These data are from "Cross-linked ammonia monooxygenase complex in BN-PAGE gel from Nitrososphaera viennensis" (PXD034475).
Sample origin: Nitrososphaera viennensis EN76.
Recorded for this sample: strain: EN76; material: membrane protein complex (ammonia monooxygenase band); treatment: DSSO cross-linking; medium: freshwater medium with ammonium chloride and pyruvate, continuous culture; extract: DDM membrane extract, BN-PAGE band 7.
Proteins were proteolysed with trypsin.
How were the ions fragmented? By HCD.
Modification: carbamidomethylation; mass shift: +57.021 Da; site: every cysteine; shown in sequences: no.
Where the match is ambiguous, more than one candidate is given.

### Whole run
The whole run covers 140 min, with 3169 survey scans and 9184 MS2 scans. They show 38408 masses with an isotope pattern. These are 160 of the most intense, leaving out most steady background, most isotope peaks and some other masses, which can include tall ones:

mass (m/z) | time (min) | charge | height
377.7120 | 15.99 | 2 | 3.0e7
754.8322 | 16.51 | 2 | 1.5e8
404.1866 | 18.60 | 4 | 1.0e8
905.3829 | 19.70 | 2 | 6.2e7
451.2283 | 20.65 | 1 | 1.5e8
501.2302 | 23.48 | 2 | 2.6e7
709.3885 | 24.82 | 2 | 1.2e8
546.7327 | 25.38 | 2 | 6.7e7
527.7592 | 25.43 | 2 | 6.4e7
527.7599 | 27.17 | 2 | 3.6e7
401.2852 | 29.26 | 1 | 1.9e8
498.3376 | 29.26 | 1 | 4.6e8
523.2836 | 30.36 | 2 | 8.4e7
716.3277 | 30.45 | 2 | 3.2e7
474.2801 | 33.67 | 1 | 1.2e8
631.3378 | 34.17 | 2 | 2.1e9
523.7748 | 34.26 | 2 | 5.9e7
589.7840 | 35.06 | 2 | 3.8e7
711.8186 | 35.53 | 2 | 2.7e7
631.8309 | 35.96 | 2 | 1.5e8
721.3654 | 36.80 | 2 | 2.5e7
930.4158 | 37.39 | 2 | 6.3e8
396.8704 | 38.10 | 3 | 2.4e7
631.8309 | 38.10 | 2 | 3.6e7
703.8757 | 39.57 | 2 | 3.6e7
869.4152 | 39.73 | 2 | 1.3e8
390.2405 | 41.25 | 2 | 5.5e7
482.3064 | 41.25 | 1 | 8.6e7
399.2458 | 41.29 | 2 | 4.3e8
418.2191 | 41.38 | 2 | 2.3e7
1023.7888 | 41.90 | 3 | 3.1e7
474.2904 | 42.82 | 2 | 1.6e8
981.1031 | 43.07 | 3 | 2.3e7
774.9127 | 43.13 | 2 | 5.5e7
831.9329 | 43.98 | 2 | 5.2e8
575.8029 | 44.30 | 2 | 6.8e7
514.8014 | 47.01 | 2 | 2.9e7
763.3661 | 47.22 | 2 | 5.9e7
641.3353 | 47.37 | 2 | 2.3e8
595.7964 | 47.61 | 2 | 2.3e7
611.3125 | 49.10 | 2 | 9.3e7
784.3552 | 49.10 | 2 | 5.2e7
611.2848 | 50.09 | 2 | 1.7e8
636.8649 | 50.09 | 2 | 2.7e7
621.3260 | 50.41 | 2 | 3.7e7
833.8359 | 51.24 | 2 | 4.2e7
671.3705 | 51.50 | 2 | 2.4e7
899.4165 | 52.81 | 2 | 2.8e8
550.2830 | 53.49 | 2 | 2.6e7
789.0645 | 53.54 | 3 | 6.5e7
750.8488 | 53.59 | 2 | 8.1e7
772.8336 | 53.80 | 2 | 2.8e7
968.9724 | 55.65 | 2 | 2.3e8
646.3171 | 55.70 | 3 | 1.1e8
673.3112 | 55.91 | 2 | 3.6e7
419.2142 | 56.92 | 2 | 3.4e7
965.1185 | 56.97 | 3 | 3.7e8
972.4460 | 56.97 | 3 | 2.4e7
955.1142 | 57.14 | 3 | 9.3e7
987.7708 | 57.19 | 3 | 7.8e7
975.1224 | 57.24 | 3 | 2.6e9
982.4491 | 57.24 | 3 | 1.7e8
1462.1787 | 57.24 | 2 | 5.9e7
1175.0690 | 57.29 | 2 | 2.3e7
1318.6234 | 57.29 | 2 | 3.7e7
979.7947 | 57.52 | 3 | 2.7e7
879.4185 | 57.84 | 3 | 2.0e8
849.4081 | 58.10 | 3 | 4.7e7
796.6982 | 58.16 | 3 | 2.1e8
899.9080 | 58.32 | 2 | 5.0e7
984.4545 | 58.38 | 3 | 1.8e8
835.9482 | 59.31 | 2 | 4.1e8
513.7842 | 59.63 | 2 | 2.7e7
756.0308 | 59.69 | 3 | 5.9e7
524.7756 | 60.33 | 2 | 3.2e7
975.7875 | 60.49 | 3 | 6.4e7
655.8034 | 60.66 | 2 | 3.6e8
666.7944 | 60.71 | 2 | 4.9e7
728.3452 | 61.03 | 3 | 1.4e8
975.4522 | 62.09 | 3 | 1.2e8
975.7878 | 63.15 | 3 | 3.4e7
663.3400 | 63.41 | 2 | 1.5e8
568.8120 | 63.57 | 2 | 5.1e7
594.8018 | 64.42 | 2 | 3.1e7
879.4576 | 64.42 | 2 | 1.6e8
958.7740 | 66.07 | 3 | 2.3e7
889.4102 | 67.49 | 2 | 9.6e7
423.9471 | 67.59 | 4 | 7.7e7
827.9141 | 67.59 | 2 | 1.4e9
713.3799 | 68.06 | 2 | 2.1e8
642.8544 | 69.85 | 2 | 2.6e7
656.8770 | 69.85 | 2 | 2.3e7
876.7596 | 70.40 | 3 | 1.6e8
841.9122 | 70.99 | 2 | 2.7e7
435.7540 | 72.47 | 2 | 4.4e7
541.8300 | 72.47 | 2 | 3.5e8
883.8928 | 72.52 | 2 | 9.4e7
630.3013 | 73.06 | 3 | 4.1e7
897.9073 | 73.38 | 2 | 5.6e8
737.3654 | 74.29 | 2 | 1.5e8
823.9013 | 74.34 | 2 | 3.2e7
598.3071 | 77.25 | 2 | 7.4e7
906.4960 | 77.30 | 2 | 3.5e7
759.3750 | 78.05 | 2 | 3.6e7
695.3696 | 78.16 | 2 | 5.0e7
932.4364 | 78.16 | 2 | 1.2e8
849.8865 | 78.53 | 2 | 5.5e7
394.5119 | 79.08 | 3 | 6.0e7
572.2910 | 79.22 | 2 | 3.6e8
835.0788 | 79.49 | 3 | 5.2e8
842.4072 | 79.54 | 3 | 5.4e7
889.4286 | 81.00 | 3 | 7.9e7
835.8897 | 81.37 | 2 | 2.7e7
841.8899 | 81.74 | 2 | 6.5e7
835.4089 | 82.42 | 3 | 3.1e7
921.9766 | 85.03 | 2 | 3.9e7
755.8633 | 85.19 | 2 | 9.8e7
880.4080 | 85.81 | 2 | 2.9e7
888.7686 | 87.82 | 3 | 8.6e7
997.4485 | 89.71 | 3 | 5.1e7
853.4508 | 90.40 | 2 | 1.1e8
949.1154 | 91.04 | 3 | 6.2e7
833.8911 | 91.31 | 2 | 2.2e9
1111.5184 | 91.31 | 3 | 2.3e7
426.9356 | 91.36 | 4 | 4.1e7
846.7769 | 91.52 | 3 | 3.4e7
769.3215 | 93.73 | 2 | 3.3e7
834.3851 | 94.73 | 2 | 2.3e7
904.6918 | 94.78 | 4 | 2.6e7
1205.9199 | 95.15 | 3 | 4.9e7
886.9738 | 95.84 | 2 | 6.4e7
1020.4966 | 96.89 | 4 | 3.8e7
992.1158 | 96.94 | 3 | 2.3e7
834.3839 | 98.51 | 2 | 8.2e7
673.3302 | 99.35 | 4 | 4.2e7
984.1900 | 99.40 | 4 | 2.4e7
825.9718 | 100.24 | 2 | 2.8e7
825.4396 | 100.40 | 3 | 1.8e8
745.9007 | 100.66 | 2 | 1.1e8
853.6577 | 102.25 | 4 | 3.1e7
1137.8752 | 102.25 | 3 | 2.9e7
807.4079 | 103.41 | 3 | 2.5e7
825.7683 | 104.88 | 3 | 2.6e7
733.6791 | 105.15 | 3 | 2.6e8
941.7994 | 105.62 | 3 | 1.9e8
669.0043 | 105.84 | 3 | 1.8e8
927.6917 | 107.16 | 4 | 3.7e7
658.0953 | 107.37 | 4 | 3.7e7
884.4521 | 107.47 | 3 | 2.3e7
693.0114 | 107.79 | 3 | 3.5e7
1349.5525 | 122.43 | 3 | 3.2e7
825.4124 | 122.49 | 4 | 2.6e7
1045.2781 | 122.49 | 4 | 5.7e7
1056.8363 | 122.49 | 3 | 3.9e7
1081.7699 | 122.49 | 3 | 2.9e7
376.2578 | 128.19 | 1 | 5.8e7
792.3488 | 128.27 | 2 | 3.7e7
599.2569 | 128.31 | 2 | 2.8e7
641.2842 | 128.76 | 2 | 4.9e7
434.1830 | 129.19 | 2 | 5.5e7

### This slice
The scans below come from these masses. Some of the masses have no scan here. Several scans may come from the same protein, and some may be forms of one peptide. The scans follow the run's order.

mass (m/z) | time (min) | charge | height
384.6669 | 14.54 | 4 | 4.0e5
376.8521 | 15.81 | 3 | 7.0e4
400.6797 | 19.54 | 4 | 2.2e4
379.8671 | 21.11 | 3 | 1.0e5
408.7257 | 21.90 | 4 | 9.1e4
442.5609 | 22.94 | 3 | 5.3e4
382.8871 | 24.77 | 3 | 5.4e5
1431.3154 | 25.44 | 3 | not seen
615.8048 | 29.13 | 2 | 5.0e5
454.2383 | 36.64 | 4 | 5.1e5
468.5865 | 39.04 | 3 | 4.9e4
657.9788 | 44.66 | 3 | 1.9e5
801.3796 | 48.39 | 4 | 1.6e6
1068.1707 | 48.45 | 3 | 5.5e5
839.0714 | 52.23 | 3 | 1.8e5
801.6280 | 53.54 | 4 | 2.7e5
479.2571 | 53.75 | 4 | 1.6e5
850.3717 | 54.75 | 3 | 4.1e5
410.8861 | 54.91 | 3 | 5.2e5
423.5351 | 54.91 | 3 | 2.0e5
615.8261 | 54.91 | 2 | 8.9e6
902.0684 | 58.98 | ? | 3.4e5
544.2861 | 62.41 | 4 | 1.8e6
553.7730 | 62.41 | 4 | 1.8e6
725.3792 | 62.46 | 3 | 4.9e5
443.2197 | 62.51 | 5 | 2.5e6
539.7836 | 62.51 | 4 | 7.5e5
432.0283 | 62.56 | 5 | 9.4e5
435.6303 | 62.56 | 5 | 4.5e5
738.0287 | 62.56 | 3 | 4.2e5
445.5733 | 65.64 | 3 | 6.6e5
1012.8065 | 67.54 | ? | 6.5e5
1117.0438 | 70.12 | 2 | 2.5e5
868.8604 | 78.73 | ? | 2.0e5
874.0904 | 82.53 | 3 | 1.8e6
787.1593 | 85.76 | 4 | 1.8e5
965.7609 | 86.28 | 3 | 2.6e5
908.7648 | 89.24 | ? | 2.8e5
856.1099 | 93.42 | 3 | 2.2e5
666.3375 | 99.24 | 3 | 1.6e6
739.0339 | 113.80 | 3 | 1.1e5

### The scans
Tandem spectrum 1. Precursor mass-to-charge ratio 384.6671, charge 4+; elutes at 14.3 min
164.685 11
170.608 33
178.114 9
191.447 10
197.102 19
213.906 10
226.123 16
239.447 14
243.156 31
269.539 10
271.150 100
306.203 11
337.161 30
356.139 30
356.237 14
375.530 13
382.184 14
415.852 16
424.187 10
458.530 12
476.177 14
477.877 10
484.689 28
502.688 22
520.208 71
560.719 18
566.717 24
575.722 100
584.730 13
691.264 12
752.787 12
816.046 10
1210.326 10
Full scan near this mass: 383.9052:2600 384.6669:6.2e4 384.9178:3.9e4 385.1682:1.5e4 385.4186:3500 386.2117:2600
Peak assignments:
197.102: b2-NH3
243.156: a3
271.150: b3
356.139: y7++
458.530: b13+++
476.177: y9-NH3++
484.689: y9++
520.208: y10++
575.722: y11-H2O++
584.730: y11++
Sequences that fit:
* GRGPEAQEGRPAESG with a calcium ion in place of two protons (+37.947 Da); the site is not settled (prob. 40%)

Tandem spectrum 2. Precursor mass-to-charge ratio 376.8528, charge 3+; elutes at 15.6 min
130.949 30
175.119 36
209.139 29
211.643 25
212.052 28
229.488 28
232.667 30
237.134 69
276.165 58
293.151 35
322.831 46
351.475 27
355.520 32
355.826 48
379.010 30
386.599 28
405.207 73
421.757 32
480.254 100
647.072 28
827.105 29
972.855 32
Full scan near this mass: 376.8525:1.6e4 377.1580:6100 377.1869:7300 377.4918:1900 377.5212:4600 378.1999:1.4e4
Peak assignments:
175.119: y1
209.139: a2
237.134: b2
276.165: y2
355.520: precursor-CH4SO+++
405.207: y3
480.254: b5
Sequences that fit:
* VHVSGPM[+15.9949]ETR (prob. 90%)
* VHVSGP[+15.9949]METR (prob. 5%)
The fragments leave the site open.

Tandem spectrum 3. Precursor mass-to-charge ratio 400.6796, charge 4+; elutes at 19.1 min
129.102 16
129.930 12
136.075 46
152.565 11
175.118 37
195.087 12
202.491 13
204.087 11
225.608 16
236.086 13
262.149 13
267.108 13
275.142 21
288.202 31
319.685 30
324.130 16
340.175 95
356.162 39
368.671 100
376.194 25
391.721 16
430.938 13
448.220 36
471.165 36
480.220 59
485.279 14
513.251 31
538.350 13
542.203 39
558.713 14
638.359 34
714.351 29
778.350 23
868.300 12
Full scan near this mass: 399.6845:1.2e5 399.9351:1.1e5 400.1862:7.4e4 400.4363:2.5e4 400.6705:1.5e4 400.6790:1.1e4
Peak assignments:
175.118: y1
195.087: b2
236.086: b4++
262.149: y2
324.130: b3
376.194: y3
448.220: y8-CH4SO++
471.165: b4
480.220: y8++
513.251: y4
542.203: b5
Sequences that fit:
* HGEM[+15.9949]AVADM[+15.9949]IHNSR (prob. 99%)

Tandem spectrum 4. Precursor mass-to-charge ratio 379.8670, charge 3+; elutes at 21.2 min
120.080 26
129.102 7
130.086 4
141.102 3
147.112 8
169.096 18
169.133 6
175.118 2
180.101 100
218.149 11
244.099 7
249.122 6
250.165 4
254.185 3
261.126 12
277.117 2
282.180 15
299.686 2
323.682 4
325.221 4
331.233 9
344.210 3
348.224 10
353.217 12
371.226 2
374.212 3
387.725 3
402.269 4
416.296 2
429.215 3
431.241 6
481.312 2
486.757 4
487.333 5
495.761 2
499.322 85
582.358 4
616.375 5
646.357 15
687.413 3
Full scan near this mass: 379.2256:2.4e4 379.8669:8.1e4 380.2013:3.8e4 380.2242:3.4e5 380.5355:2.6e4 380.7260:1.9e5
Peak assignments:
120.080: imm F
129.102: y1-H2O
130.086: y1-NH3
147.112: y1
249.122: a2
277.117: b2
299.686: y5-H2O++
344.210: y6++
387.725: y7++
416.296: y3
431.241: y8++
486.757: y9-H2O++
487.333: y4
495.761: y9++
616.375: y5
687.413: y6
Sequences that fit:
* FESSAEAIRK (prob. 99%)

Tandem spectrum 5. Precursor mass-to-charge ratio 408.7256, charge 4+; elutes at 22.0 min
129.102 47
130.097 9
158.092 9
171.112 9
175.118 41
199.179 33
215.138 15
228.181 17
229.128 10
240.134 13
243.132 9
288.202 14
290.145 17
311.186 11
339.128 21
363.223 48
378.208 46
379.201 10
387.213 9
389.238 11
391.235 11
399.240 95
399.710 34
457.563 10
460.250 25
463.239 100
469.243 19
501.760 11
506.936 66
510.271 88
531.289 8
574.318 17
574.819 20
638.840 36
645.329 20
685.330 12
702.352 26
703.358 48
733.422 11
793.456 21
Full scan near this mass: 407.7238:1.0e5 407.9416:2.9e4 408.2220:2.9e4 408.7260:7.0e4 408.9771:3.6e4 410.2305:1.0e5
Peak assignments:
158.092: y1-NH3
175.118: y1
199.179: a2
290.145: y2
469.243: y11+++
501.760: y8-NH3++
506.936: y12+++
510.271: y8++
574.318: y9++
574.819: y9++ 13C
638.840: y10++
703.358: y11++
Sequences that fit:
* IIEEKPHLRPEDR (prob. 99%)

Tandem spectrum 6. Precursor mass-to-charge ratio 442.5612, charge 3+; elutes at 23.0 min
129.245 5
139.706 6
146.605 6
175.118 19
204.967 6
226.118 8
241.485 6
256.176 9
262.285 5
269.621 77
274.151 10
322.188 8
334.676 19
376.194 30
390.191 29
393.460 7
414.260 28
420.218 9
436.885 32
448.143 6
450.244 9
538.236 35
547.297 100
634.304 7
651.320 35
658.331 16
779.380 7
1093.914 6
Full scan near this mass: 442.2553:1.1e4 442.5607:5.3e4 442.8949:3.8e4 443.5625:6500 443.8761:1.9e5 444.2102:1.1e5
Peak assignments:
175.118: y1
226.118: int. QP
269.621: b4++
274.151: y4++
322.188: y2
390.191: b6++
436.885: precursor-NH3+++
450.244: y3
538.236: b4
547.297: y4
651.320: b5
658.331: y5-NH3
779.380: b6
Sequences that fit:
* HREDIQPQFR (prob. 99%)

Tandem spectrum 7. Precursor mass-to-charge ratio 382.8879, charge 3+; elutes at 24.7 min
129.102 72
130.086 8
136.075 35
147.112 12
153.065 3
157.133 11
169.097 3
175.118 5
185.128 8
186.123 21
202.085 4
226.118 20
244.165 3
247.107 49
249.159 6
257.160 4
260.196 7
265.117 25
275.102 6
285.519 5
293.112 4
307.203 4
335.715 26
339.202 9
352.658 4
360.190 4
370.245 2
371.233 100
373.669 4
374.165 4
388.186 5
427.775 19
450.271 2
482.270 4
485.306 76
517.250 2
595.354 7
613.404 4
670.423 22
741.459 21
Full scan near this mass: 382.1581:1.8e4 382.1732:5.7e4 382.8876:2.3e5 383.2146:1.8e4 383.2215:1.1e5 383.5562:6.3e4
Peak assignments:
129.102: y1-H2O
130.086: y1-NH3
136.075: imm Y
147.112: y1
157.133: int. IA-CO
185.128: int. IA
186.123: int. GK
226.118: int. PQ
257.160: int. AGK
260.196: y2
265.117: a2
275.102: b2-H2O
285.519: y8+++
293.112: b2
307.203: y5++
335.715: y6++
339.202: int. PQI
370.245: y3-H2O
371.233: y7++
388.186: b3-H2O
427.775: y8++
485.306: y4
613.404: y5
670.423: y6
741.459: y7
Sequences that fit:
* EYIAGKPQIK (prob. 99%)

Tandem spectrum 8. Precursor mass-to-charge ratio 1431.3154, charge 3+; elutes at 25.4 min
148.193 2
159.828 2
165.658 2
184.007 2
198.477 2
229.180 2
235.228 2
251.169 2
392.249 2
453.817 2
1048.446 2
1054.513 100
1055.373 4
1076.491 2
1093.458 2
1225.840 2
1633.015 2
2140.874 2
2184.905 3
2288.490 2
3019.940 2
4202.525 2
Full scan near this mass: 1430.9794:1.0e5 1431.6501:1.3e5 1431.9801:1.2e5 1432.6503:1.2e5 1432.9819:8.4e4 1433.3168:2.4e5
Peak assignments: none made
Sequences that fit: unidentified

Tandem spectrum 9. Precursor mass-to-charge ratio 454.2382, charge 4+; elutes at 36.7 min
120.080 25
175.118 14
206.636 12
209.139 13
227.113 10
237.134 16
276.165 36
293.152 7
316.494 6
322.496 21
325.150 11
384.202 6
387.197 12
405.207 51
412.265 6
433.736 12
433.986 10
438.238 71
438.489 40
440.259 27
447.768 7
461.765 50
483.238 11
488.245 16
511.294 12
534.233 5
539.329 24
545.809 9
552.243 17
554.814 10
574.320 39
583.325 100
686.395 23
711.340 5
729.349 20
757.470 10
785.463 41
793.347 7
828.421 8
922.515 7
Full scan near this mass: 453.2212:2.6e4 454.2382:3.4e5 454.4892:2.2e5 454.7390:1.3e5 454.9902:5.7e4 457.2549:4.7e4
Against scan 2, the neutral mass is about 685.39 Da heavier. Recurring here: scan 2's y1, y2 and y3. Shifted by that mass: scan 2's b2 to 922.515 (b8 here).
Peak assignments:
120.080: imm F
175.118: y1
209.139: int. VH-CO
227.113: b2-NH3
237.134: int. VH
276.165: y2
293.152: y5-CH4SO++
325.150: y5++
384.202: int. FVH
387.197: y3-H2O
405.207: y3
412.265: a4
438.238: precursor-CH4SO++++
438.489: precursor-CH4SO++++ 13C
440.259: b4
461.765: b8++
488.245: y4-CH4SO
511.294: b9++
534.233: y4-H2O
539.329: b5
545.809: b10-H2O++
552.243: y4
554.814: b10++
574.320: b11-H2O++
583.325: b11++
686.395: b6
729.349: y7-CH4SO
757.470: a7
785.463: b7
793.347: y7
828.421: y8-CH4SO
922.515: b8
Sequences that fit:
* SRPVVFVHVSGPM[+15.9949]ETR (prob. 99%)

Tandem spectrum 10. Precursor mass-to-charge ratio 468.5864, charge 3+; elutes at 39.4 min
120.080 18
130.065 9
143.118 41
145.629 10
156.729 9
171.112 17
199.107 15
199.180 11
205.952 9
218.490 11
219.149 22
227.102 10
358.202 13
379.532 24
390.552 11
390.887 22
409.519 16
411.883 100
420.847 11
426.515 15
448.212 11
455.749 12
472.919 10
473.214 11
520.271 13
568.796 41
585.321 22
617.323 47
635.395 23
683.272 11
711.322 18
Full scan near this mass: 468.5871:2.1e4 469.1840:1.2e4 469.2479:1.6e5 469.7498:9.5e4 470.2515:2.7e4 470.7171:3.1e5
Peak assignments:
143.118: a2
171.112: b2
379.532: y9+++
411.883: y10+++
455.749: y7++
520.271: y8++
568.796: y9++
585.321: y10-CH4SO++
617.323: y10++
635.395: y5
Sequences that fit:
* GIPPEM[+15.9949]QPHLLR (prob. 90%)

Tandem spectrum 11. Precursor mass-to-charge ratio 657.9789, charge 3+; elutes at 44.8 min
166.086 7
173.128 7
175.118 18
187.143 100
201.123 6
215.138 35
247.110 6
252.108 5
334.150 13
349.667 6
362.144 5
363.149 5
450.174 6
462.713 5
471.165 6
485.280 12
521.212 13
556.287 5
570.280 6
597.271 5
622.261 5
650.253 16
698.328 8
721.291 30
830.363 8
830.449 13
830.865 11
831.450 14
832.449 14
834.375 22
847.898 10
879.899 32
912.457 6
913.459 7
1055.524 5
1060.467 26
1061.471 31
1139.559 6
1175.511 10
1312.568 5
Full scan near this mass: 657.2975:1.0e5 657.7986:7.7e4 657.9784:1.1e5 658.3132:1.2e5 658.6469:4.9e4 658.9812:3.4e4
Peak assignments:
173.128: int. VT-CO
175.118: y1
187.143: a2
201.123: int. VT
215.138: b2
247.110: int. VM[+15.9949]
252.108: int. HN
450.174: y3
521.212: y4
650.253: y5
721.291: y6
834.375: y7
912.457: b8
1060.467: y9
1061.471: y9 13C
Sequences that fit:
* TIVM[+15.9949]VTHNPELAEACDR (prob. 99%)

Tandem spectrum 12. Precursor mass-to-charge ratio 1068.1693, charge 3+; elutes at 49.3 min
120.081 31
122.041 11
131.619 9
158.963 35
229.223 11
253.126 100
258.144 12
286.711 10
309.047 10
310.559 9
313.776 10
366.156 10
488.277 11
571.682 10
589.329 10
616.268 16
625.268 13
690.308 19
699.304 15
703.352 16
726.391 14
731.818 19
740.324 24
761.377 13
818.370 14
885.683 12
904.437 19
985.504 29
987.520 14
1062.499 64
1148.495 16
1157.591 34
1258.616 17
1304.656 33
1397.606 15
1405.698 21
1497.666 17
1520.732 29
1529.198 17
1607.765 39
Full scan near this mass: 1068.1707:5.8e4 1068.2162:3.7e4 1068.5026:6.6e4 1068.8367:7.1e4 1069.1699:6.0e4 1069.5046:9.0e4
Peak assignments:
120.081: imm F
258.144: y2-NH3
488.277: y4
589.329: y5
616.268: b13-H2O++
625.268: b13++
690.308: b14-NH3++
703.352: y13++
726.391: y6
740.324: b15-H2O++
985.504: y9
1062.499: precursor-NH3+++
1148.495: b12
1157.591: y11
1304.656: y12
1405.698: y13
1497.666: b15
Sequences that fit:
* ASGTYAHTSGTNTFTVSNTFTASATHTNVQK (prob. 90%)

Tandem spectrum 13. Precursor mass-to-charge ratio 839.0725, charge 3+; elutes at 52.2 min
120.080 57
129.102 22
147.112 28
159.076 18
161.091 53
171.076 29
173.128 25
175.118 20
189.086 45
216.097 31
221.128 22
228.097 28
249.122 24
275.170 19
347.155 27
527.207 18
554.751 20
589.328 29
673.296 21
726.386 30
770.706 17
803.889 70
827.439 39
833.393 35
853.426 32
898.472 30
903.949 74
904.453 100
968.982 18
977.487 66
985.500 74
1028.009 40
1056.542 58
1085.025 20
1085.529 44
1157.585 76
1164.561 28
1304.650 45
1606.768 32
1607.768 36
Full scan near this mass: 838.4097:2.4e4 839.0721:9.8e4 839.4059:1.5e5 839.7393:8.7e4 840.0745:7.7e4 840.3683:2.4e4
Relative to scan 12, this peptide measures about 687.29 Da lighter. Recurring here: that scan's y5, y6, y9, y11 and y12.
Peak assignments:
120.080: imm F
129.102: y1-H2O
147.112: y1
159.076: int. GT
161.091: a2
171.076: b2-H2O
189.086: b2
216.097: int. TN
221.128: int. TF-CO
228.097: b3-H2O
249.122: int. TF
275.170: y2
347.155: b4
589.328: y5
726.386: y6
803.889: y15++
827.439: y7
833.393: precursor-NH3+++
853.426: y16++
898.472: y8
903.949: y17++
904.453: y17++ 13C
977.487: y18++
985.500: y9
1028.009: y19++
1056.542: y10
1085.025: y20++
1085.529: y20++ 13C
1157.585: y11
1304.650: y12
1606.768: y15
1607.768: y15 13C
Sequences that fit:
* TSGTNTFTVSNTFTASATHTNVQK (prob. 99%)

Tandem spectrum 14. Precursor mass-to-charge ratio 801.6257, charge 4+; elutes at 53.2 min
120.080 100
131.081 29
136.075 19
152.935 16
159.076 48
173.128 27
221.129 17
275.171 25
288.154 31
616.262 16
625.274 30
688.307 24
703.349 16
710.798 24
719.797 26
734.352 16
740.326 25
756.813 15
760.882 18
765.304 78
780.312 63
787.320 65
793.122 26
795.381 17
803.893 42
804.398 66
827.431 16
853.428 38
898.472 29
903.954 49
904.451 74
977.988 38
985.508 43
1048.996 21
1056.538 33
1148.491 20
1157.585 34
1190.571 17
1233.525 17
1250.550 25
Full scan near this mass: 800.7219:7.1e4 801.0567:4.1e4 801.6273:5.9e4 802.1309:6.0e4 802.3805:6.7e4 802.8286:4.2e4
Peak assignments:
120.080: imm F
131.081: a2
136.075: imm Y
159.076: b2
275.171: y2
288.154: int. TVS
616.262: b13-H2O++
625.274: b13++
688.307: b7
703.349: y13++
740.326: b15-H2O++
795.381: y15-NH3++
803.893: y15++
804.398: y15++ 13C
827.431: y7
853.428: y16++
898.472: y8
903.954: y17++
904.451: y17++ 13C
985.508: y9
1056.538: y10
1148.491: b12
1157.585: y11
Sequences that fit:
* ASGTYAHTSGTNTFTVSNTFTASATHTNVQK as its M+1 isotope (prob. 30%)
* ASGTYAHTSGTNTFTVSN[+0.9840]TFTASATHTNVQK (prob. 20%)
* ASGTYAHTSGTN[+0.9840]TFTVSNTFTASATHTNVQK (prob. 10%)

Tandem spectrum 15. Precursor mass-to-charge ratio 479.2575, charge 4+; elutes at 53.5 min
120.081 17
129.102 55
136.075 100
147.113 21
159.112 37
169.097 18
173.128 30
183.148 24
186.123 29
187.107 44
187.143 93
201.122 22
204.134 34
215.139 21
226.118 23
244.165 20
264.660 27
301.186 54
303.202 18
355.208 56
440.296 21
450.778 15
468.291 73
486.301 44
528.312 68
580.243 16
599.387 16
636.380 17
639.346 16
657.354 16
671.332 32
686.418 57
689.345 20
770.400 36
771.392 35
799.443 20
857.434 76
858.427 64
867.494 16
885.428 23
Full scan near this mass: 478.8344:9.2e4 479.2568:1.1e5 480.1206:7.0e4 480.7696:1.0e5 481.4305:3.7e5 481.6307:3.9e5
Peak assignments:
129.102: y1-H2O
136.075: imm Y
147.113: y1
186.123: y2-H2O
187.107: y2-NH3
204.134: y2
264.660: y5++
303.202: y3
355.208: b3
440.296: a4
468.291: b4
528.312: y5
580.243: int. PAYM[+15.9949]T
636.380: b6
639.346: y6-H2O
657.354: y6
799.443: b7
867.494: y8
Sequences that fit:
* RPTLPAYM[+15.9949]TPIEPQVGK (prob. 98%)

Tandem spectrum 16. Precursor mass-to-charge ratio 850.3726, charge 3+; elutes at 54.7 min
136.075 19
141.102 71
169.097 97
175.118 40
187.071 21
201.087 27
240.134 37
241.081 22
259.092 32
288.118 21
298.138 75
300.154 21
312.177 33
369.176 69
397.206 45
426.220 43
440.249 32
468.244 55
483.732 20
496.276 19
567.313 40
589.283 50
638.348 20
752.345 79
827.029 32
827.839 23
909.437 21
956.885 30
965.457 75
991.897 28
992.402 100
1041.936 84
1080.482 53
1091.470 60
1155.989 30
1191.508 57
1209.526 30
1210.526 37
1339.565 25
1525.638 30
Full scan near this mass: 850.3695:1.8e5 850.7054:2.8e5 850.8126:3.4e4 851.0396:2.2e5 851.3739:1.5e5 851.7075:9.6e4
Peak assignments:
136.075: imm Y
141.102: a2
169.097: b2
175.118: y1
187.071: int. EG
201.087: int. AE
240.134: b3
241.081: int. EE-H2O
259.092: int. EE
298.138: int. PAE
300.154: int. AEV
312.177: y2
369.176: b4
397.206: int. PAEV
426.220: y3
440.249: a5
468.244: b5
496.276: int. PAEVV
567.313: b6
589.283: y4
638.348: b7
752.345: y5
965.457: y8
991.897: y17++
1080.482: y9
1191.508: y10-H2O
1209.526: y10
1210.526: y10 13C
Sequences that fit:
* APAEVVAEEEGEEEDGGVYYNHR (prob. 99%)

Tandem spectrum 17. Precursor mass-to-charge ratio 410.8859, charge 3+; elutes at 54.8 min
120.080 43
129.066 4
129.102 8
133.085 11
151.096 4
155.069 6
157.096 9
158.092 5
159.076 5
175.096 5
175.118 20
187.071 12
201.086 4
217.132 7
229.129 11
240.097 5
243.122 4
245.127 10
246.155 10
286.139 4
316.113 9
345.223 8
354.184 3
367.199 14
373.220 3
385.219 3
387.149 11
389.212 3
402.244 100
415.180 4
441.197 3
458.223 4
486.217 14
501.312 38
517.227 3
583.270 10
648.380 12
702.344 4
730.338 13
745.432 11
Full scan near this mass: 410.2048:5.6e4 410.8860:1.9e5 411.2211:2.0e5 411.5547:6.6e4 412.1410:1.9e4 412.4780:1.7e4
Peak assignments:
120.080: imm F
129.102: a2
157.096: b2
158.092: y1-NH3
159.076: int. GE-CO
175.118: y1
187.071: int. GE
201.086: int. EA
217.132: int. PF-CO
229.129: y2-NH3
245.127: int. PF
246.155: y2
286.139: b3
316.113: int. GEE
345.223: y3
373.220: y7++
385.219: y4-NH3
387.149: int. GEEA
402.244: y4
415.180: b4
458.223: a5
486.217: b5
501.312: y5
583.270: b6
648.380: y6
702.344: a7
730.338: b7
745.432: y7
Sequences that fit:
* VGEEAPFVGVAR (prob. 99%)

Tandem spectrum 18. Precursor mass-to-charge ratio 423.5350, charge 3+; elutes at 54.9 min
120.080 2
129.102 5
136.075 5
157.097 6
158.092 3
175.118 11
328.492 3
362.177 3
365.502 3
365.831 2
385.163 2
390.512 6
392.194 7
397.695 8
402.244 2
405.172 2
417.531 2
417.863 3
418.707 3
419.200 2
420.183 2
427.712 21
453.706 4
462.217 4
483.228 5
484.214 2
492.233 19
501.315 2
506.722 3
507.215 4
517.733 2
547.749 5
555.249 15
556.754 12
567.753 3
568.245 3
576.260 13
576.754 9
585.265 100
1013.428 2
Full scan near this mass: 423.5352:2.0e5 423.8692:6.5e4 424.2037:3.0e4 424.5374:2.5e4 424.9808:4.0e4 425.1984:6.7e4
Peak assignments: none made
Sequences that fit: unidentified

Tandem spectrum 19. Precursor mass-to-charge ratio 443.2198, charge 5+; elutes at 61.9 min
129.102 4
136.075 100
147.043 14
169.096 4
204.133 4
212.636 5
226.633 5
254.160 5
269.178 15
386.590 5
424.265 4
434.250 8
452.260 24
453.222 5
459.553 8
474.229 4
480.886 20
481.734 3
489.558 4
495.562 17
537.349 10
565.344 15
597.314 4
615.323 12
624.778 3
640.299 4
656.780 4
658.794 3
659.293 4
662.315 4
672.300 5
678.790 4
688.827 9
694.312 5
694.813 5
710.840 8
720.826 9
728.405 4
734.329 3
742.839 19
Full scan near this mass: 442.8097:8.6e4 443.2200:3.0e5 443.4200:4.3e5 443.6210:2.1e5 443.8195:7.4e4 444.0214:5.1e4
Peak assignments:
129.102: y1-H2O
136.075: imm Y
169.096: int. PA
204.133: y2
254.160: int. PR
452.260: int. PRPT
453.222: y8++
565.344: int. PRPTL
597.314: b5-H2O
615.323: b5
658.794: y11++
659.293: y11++ 13C
662.315: y12-CH4SO++
694.312: y12++
694.813: y12++ 13C
710.840: y13-CH4SO++
728.405: b6
734.329: y13-NH3++
742.839: y13++
Sequences that fit:
* YPRPTLPAYM[+15.9949]TPIEPQVGK, carrying a calcium ion in place of two protons (+37.947 Da) at an undetermined site (prob. 40%)

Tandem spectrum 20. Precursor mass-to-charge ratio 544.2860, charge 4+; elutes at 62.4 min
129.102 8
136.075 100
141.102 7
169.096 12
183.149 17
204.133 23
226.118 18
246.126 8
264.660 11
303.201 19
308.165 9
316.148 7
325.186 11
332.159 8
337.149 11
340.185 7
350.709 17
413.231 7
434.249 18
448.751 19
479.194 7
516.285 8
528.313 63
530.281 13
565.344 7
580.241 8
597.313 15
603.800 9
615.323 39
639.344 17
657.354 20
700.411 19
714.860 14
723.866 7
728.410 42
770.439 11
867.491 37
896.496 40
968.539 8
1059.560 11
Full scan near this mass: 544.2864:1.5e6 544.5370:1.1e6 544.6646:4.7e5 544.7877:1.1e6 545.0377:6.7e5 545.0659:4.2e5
Compared with scan 15, this peptide measures about 260.11 Da heavier. Recurring here: scan 15's y2, y3, y5, y5++, y6 and y8. Moved by the same mass: scan 15's b3 to 615.323 (b5 here), b4 to 728.410 (b6 here), b6 to 896.496 (b8 here), b7 to 1059.560 (b9 here).
Peak assignments:
129.102: y1-H2O
136.075: imm Y
141.102: int. PA-CO
169.096: int. PA
204.133: y2
226.118: int. PQ
264.660: y5++
303.201: y3
308.165: b5++
325.186: int. PQV
332.159: int. PAY
340.185: int. PIE
413.231: b7++
434.249: y8++
448.751: b8++
479.194: int. PAYM[+15.9949]
528.313: y5
530.281: b9++
565.344: int. PRPTL
580.241: int. PAYM[+15.9949]T
597.313: b5-H2O
603.800: b10++
615.323: b5
639.344: y6-H2O
657.354: y6
700.411: a6
714.860: y13-H2O++
723.866: y13++
728.410: b6
770.439: y7
867.491: y8
896.496: b8
968.539: y9
1059.560: b9
Sequences that fit:
* YPRPTLPAYM[+15.9949]TPIEPQVGK (prob. 99%)

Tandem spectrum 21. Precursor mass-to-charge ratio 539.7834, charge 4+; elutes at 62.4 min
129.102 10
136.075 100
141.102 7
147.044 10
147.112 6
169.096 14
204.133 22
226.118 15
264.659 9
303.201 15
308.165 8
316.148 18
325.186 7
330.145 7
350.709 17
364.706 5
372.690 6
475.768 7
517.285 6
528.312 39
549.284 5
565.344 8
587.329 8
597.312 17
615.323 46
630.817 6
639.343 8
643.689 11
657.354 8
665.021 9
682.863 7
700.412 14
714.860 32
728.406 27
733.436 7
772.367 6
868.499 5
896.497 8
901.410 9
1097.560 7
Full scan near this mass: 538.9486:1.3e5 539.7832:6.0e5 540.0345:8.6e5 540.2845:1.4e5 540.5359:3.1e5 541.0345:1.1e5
Against scan 20, this peptide measures about 18.01 Da lighter. Recurring here: that scan's b5++, b6, b8, y2, y3, y5, y5++ and y6. Moved by the same mass, divided by the ion's charge: that scan's y13++ to 714.860.
Peak assignments:
129.102: y1-H2O
136.075: imm Y
141.102: int. PA-CO
147.112: y1
169.096: int. PA
204.133: y2
226.118: int. PQ
264.659: y5++
303.201: y3
308.165: b5++
325.186: int. PQV
364.706: b6++
475.768: y9++
517.285: y10-CH4SO++
528.312: y5
549.284: y10++
565.344: int. PRPTL
587.329: a5
597.312: b5-H2O
615.323: b5
630.817: y11++
639.343: y6-H2O
657.354: y6
665.021: y18+++
682.863: y13-CH4SO++
700.412: a6
714.860: y13++
728.406: b6
868.499: a8
896.497: b8
1097.560: y10
Sequences that fit:
* YPRPTLPAYM[+15.9949]T[-18.0106]PIEPQVGK (prob. 80%)

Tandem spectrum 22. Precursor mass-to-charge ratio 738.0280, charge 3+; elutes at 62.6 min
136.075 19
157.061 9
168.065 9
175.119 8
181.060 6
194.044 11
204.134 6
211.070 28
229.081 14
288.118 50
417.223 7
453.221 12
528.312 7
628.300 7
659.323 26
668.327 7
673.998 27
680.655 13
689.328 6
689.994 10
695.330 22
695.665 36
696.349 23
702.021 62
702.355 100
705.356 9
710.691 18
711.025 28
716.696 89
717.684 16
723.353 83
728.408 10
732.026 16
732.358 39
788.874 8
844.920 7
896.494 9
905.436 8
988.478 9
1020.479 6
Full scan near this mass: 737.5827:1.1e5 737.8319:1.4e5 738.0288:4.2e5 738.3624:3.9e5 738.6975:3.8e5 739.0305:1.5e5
Peak assignments:
136.075: imm Y
204.134: y2
417.223: b3
453.221: y8++
528.312: y5
716.696: precursor-CH4SO+++
728.408: b6
732.026: precursor-H2O+++
732.358: precursor-NH3+++
896.494: b8
905.436: y8
988.478: y9-H2O
Sequences that fit:
* YPRPTLPAYM[+15.9949]TPIEPQVGK plus a calcium ion in place of two protons (+37.947 Da), site not determined (prob. 40%)

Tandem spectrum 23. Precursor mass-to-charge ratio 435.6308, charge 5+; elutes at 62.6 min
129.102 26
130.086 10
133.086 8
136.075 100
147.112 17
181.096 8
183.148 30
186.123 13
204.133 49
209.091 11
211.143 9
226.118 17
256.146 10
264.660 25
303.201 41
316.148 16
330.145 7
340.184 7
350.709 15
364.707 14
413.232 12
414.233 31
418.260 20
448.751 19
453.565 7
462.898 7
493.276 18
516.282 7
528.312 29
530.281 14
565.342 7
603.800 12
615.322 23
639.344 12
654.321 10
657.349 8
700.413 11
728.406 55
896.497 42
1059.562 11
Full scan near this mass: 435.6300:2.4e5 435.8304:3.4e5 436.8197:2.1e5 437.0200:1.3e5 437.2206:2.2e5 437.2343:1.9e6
The same neutral mass as scan 20, in a different charge state and at about the same time. Shared peaks include scan 20's b9, b9++, b10++, y2, y3, y5, y5++ and y6.
Peak assignments:
129.102: y1-H2O
130.086: y1-NH3
136.075: imm Y
147.112: y1
183.148: int. LP-CO
186.123: y2-H2O
204.133: y2
211.143: int. LP
226.118: int. PQ
256.146: y5-NH3++
264.660: y5++
303.201: y3
340.184: int. PIE
364.707: b6++
413.232: b7++
414.233: y4-NH3
448.751: b8++
528.312: y5
530.281: b9++
565.342: int. PRPTL
603.800: b10++
615.322: b5
639.344: y6-H2O
654.321: b11++
657.349: y6
700.413: a6
728.406: b6
896.497: b8
1059.562: b9
Sequences that fit:
* YPRPTLPAYM[+15.9949]TPIEPQVGK (prob. 99%)

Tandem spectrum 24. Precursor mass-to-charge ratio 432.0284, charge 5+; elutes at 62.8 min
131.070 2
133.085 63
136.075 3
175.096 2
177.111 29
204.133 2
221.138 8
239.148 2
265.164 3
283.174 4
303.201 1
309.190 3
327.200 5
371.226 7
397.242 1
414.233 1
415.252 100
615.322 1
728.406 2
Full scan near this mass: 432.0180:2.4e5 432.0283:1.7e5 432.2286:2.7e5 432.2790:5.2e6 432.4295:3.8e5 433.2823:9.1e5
Peak assignments:
136.075: imm Y
204.133: y2
303.201: y3
414.233: y4-NH3
615.322: b5
728.406: b6
Sequences that fit:
* YPRPTLPAYM[+15.9949]T[-18.0106]PIEPQVGK (prob. 20%)
* YPRPTLPAYM[+15.9949]TPIE[-18.0106]PQVGK (prob. 10%)
The fragments leave the site open.

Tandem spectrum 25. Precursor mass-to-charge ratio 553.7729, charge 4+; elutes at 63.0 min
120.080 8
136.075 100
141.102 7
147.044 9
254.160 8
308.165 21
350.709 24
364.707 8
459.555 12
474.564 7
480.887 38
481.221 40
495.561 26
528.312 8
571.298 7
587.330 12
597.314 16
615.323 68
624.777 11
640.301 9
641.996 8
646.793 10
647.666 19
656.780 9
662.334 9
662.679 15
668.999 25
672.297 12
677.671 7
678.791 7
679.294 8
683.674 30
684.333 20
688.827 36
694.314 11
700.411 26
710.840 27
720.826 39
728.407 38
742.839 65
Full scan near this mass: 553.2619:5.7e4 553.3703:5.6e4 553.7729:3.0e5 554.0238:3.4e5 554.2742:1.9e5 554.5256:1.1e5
Peak assignments:
136.075: imm Y
254.160: int. PR
308.165: b5++
364.707: b6++
528.312: y5
587.330: a5
597.314: b5-H2O
615.323: b5
683.674: y18+++
694.314: y12++
700.411: a6
710.840: y13-CH4SO++
728.407: b6
742.839: y13++
Sequences that fit:
* YPRPTLPAYM[+15.9949]TPIEPQVGK and a calcium ion in place of two protons (+37.947 Da), position not fixed by the fragments (prob. 35%)

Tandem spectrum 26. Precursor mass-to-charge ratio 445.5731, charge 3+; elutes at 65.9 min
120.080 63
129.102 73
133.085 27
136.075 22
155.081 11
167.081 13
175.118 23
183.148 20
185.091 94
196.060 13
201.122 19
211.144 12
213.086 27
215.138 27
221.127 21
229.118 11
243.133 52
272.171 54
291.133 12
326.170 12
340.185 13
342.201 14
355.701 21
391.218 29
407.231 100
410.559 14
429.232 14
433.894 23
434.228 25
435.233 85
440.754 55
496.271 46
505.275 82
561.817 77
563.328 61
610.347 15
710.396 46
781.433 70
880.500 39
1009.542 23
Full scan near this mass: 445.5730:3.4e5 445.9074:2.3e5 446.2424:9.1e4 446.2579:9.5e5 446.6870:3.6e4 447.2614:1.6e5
Peak assignments:
120.080: imm F
136.075: imm Y
175.118: y1
183.148: int. PL-CO
185.091: a2
201.122: int. EV-CO
211.144: int. PL
213.086: b2
215.138: int. LE-CO
229.118: int. EV
243.133: int. LE
272.171: y2
326.170: b3
340.185: int. PLE
342.201: int. LEV
355.701: y5++
391.218: y6++
407.231: y10+++
435.233: y3
440.754: y7++
496.271: y8-H2O++
505.275: y8++
561.817: y9++
563.328: y4
610.347: y10++
710.396: y5
781.433: y6
880.500: y7
1009.542: y8
Sequences that fit:
* DPLEVAFKYPR (prob. 99%)

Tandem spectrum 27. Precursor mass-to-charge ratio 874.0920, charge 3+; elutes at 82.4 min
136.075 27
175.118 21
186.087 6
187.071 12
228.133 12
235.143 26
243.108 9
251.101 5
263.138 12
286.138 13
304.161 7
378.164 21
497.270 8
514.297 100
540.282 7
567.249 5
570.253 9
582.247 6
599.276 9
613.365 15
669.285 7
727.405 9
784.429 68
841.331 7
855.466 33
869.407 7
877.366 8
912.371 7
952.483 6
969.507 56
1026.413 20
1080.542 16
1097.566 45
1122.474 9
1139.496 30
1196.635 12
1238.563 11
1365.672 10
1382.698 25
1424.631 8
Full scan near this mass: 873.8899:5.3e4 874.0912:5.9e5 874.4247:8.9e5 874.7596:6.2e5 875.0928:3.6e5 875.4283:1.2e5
Peak assignments:
136.075: imm Y
175.118: y1
186.087: int. QG
187.071: int. DA
228.133: int. NL
235.143: a2
243.108: int. QN
263.138: b2
286.138: int. VGE
304.161: y2
378.164: b3
497.270: y4-NH3
514.297: y4
540.282: y10-H2O++
613.365: y5
669.285: b5
727.405: y6
784.429: y7
841.331: b7
855.466: y8
912.371: b8
952.483: y9-NH3
969.507: y9
1026.413: b9
1080.542: y10-NH3
1097.566: y10
1122.474: b10-NH3
1139.496: b10
1196.635: y11
1238.563: b11
1365.672: y13-NH3
1382.698: y13
1424.631: b13
Sequences that fit:
* YVDYQGDANLVGEVQNAGNVPLER (prob. 99%)

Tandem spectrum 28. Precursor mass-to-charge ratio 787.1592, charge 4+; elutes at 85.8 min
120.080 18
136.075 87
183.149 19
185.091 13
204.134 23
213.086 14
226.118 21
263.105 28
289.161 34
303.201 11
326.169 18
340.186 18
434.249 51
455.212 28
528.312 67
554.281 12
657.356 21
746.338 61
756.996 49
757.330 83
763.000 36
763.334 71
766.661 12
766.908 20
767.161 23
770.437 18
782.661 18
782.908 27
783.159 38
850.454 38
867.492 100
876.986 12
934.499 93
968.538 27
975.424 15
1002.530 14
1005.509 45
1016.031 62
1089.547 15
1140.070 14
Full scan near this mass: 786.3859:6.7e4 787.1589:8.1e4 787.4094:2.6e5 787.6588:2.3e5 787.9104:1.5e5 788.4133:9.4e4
Peak assignments: none made
Sequences that fit: unidentified

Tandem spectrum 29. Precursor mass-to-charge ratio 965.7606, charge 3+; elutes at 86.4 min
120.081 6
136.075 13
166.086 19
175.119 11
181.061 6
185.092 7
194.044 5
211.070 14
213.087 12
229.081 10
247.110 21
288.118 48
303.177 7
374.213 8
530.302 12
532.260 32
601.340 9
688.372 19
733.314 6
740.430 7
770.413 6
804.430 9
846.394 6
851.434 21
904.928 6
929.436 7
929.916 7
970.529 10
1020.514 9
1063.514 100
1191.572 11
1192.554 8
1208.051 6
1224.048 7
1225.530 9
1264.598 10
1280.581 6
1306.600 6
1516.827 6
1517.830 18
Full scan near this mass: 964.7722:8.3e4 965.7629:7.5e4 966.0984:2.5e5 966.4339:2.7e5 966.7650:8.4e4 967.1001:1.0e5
Peak assignments:
120.081: imm F
136.075: imm Y
175.119: y1
185.092: int. PD-CO
213.087: int. PD
303.177: y3
374.213: y4
530.302: y6
532.260: y11++
601.340: y7
688.372: y8
733.314: b7
846.394: b8
851.434: y9
929.436: b9-H2O
1063.514: y11
1191.572: y13
1225.530: b11
1306.600: y14
Sequences that fit:
* LGDGNEFLTYDYNSDGAPDYSAGVAGAR (prob. 90%)

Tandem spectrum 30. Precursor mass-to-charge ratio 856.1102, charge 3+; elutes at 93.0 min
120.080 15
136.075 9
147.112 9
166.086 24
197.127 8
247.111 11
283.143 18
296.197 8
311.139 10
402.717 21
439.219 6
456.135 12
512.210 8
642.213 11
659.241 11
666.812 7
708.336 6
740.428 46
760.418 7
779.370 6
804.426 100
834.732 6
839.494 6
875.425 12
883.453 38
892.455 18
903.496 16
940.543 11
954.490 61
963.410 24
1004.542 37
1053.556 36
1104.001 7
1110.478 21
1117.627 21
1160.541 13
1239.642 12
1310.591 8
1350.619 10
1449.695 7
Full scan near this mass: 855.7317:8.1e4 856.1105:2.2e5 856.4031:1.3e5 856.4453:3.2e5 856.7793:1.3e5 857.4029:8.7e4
Peak assignments:
120.080: imm F
136.075: imm Y
147.112: y1
197.127: int. PV
283.143: a2
311.139: b2
402.717: y8++
512.210: b4
708.336: b6
740.428: y8-CH4SO
779.370: b7
804.426: y8
839.494: y9-CH4SO
875.425: b8-NH3
892.455: b8
903.496: y9
940.543: y10-CH4SO
1004.542: y10
1117.627: y11
1350.619: b14
1449.695: b15
Sequences that fit:
* FYNSPVALGSGAS[+27.9949]AVLTVPM[+15.9949]TALGAK (prob. 20%)
* FYNSPVALGS[+27.9949]GASAVLTVPM[+15.9949]TALGAK (prob. 20%)
The fragments leave the site open.

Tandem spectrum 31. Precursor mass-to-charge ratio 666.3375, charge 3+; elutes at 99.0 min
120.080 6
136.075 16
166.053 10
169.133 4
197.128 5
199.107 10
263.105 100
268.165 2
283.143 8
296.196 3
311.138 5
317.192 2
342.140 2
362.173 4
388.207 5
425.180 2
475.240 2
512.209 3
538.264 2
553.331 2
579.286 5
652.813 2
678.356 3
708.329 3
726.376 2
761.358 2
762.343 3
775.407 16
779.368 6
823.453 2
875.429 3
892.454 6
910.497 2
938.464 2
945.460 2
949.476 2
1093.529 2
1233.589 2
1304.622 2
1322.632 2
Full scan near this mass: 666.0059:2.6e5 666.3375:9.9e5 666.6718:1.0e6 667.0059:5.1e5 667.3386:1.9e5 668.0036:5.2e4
Peak assignments:
120.080: imm F
136.075: imm Y
166.053: y1
169.133: int. PV-CO
197.128: int. PV
199.107: y2-CH4SO
263.105: y2
268.165: int. PVA
283.143: a2
311.138: b2
362.173: y3
425.180: b3
512.209: b4
708.329: b6
761.358: b7-H2O
762.343: b7-NH3
779.368: b7
875.429: b8-NH3
892.454: b8
949.476: b9
1093.529: b11
1233.589: b13-H2O
1304.622: b14-H2O
1322.632: b14
Sequences that fit:
* FYNSPVALGSGASAVLTVPM[+15.9949] (prob. 98%)

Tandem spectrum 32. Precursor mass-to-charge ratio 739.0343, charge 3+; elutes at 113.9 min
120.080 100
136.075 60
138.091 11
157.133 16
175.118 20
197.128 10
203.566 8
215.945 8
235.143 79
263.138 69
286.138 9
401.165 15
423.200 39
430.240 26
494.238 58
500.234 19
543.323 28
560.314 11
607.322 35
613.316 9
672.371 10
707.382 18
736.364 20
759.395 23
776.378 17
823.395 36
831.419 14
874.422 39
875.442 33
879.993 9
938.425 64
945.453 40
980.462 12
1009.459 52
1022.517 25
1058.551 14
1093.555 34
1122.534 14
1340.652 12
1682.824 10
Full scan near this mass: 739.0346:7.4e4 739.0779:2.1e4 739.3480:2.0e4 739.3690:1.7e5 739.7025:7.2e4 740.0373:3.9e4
Peak assignments:
120.080: imm F
136.075: imm Y
175.118: y1
235.143: a2
263.138: b2
286.138: int. IN[+0.9840]G
401.165: int. N[+0.9840]GID
423.200: y3
430.240: y4-CH4SO
494.238: y4
543.323: y5-CH4SO
607.322: y5
736.364: y6
759.395: y7-CH4SO
776.378: b7
823.395: y7
874.422: y8-CH4SO
875.442: b8
938.425: y8
1009.459: y9
1022.517: b9
1058.551: y10-CH4SO
1093.555: b10
1122.534: y10
1340.652: y12
Sequences that fit:
* VYIN[+0.9840]GIDVFALADSEIATM[+15.9949]R (prob. 90%)

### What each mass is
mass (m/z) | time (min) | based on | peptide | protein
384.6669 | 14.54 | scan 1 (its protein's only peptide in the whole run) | GRGPEAQEGRPAESG + a calcium ion in place of two protons (+37.947 Da) (site open) (only a guess) | Uncharacterized protein (A0A060HVD8), if the peptide is right (rests on one peptide)
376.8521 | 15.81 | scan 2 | VHVSGPM[+15.9949]ETR (site uncertain) | Putative glycosyltransferase (A0A060HM41)
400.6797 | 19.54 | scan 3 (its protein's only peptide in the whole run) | HGEM[+15.9949]AVADM[+15.9949]IHNSR | gap (rests on one peptide)
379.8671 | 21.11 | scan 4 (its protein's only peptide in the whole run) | FESSAEAIRK | Helicase domain protein (A0A060HNJ9) (rests on one peptide)
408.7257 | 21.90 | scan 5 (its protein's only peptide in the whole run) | IIEEKPHLRPEDR | Putative Uncharacterized membrane-associated protein (A0A060HRC9) (rests on one peptide)
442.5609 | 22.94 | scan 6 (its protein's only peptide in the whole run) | HREDIQPQFR | Thaumarchaeal output domain-containing protein (A0A060HRD0) (rests on one peptide)
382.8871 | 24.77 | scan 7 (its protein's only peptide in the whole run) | EYIAGKPQIK | rpl10e (rests on one peptide)
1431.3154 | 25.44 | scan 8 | unknown | -
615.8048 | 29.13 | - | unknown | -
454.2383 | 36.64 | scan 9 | SRPVVFVHVSGPM[+15.9949]ETR | Putative glycosyltransferase (A0A060HM41)
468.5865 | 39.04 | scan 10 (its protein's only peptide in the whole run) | GIPPEM[+15.9949]QPHLLR | histidine kinase (A0A060HSH1) (rests on one peptide)
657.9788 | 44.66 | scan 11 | TIVM[+15.9949]VTHNPELAEACDR | ABC efflux transporter, ATP-binding protein (A0A060HVQ3)
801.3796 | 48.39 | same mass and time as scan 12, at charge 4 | ASGTYAHTSGTNTFTVSNTFTASATHTNVQK | Uncharacterized protein (A0A060HF89)
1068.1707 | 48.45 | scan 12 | ASGTYAHTSGTNTFTVSNTFTASATHTNVQK | Uncharacterized protein (A0A060HF89)
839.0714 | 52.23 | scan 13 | TSGTNTFTVSNTFTASATHTNVQK | Uncharacterized protein (A0A060HF89)
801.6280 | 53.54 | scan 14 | ASGTYAHTSGTNTFTVSNTFTASATHTNVQK as its M+1 isotope (only a guess) | Uncharacterized protein (A0A060HF89), if the peptide is right
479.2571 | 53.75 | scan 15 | RPTLPAYM[+15.9949]TPIEPQVGK | amoA
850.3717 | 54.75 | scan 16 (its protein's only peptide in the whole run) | APAEVVAEEEGEEEDGGVYYNHR | arsB (rests on one peptide)
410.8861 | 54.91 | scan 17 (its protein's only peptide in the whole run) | VGEEAPFVGVAR | PKD domain-containing protein (A0A060HBT0) (rests on one peptide)
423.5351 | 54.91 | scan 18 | unknown | -
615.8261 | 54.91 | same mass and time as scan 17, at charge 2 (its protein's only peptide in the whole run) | VGEEAPFVGVAR | PKD domain-containing protein (A0A060HBT0) (rests on one peptide)
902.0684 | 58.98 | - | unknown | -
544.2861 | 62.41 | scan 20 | YPRPTLPAYM[+15.9949]TPIEPQVGK | amoA
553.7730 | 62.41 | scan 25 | YPRPTLPAYM[+15.9949]TPIEPQVGK + a calcium ion in place of two protons (+37.947 Da) (site open) (only a guess) | amoA, if the peptide is right
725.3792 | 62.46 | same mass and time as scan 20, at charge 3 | YPRPTLPAYM[+15.9949]TPIEPQVGK | amoA
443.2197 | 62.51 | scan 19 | YPRPTLPAYM[+15.9949]TPIEPQVGK, carrying a calcium ion in place of two protons (+37.947 Da) at an undetermined site (only a guess) | amoA, if the peptide is right
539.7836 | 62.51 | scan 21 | YPRPTLPAYM[+15.9949]T[-18.0106]PIEPQVGK (uncertain) | amoA, if the peptide is right
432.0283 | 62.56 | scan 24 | YPRPTLPAYM[+15.9949]T[-18.0106]PIEPQVGK (only a guess) | amoA, if the peptide is right
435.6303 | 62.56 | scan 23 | YPRPTLPAYM[+15.9949]TPIEPQVGK | amoA
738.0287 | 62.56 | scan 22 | YPRPTLPAYM[+15.9949]TPIEPQVGK, carrying a calcium ion in place of two protons (+37.947 Da) at an undetermined site (only a guess) | amoA, if the peptide is right
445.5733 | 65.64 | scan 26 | DPLEVAFKYPR | amoA
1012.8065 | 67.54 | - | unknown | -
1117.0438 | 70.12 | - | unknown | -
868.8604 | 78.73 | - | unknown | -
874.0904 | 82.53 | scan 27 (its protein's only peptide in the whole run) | YVDYQGDANLVGEVQNAGNVPLER | Uncharacterized protein (A0A060HFQ5) (rests on one peptide)
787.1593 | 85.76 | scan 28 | unknown | -
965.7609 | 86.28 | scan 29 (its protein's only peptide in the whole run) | LGDGNEFLTYDYNSDGAPDYSAGVAGAR | Putative subtilase family protein (A0A060HNZ2) (rests on one peptide)
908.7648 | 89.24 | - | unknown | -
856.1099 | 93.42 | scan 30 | FYNSPVALGSGAS[+27.9949]AVLTVPM[+15.9949]TALGAK (only a guess) | amoA, if the peptide is right
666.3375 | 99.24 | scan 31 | FYNSPVALGSGASAVLTVPM[+15.9949] | amoA
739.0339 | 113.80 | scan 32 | VYIN[+0.9840]GIDVFALADSEIATM[+15.9949]R | ABC efflux transporter, ATP-binding protein (A0A060HVQ3)

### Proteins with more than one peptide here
- Scans 2 and 9: 2 peptides of Putative glycosyltransferase (NVIE_004520, A0A060HM41). These scans cover residues 221-236 of its 396 residues.
- Scans 11 and 32: 2 peptides of ABC efflux transporter, ATP-binding protein (NVIE_028580, A0A060HVQ3). These scans cover residues 83-102 and 215-231 of its 247 residues.
- Scans 12 and 13: 2 peptides of Uncharacterized protein (NVIE_000970, A0A060HF89). These scans cover residues 122-152 of its 190 residues. Scan 14 may belong here too.
- Scans 15, 20, 23, 26 and 31: 4 peptides of Ammonia-monooxygenase subunit A (amoA, F4N9Y5). These scans cover residues 148-194 of its 216 residues. Scans 19, 21, 22, 24, 25 and 30 may belong here too.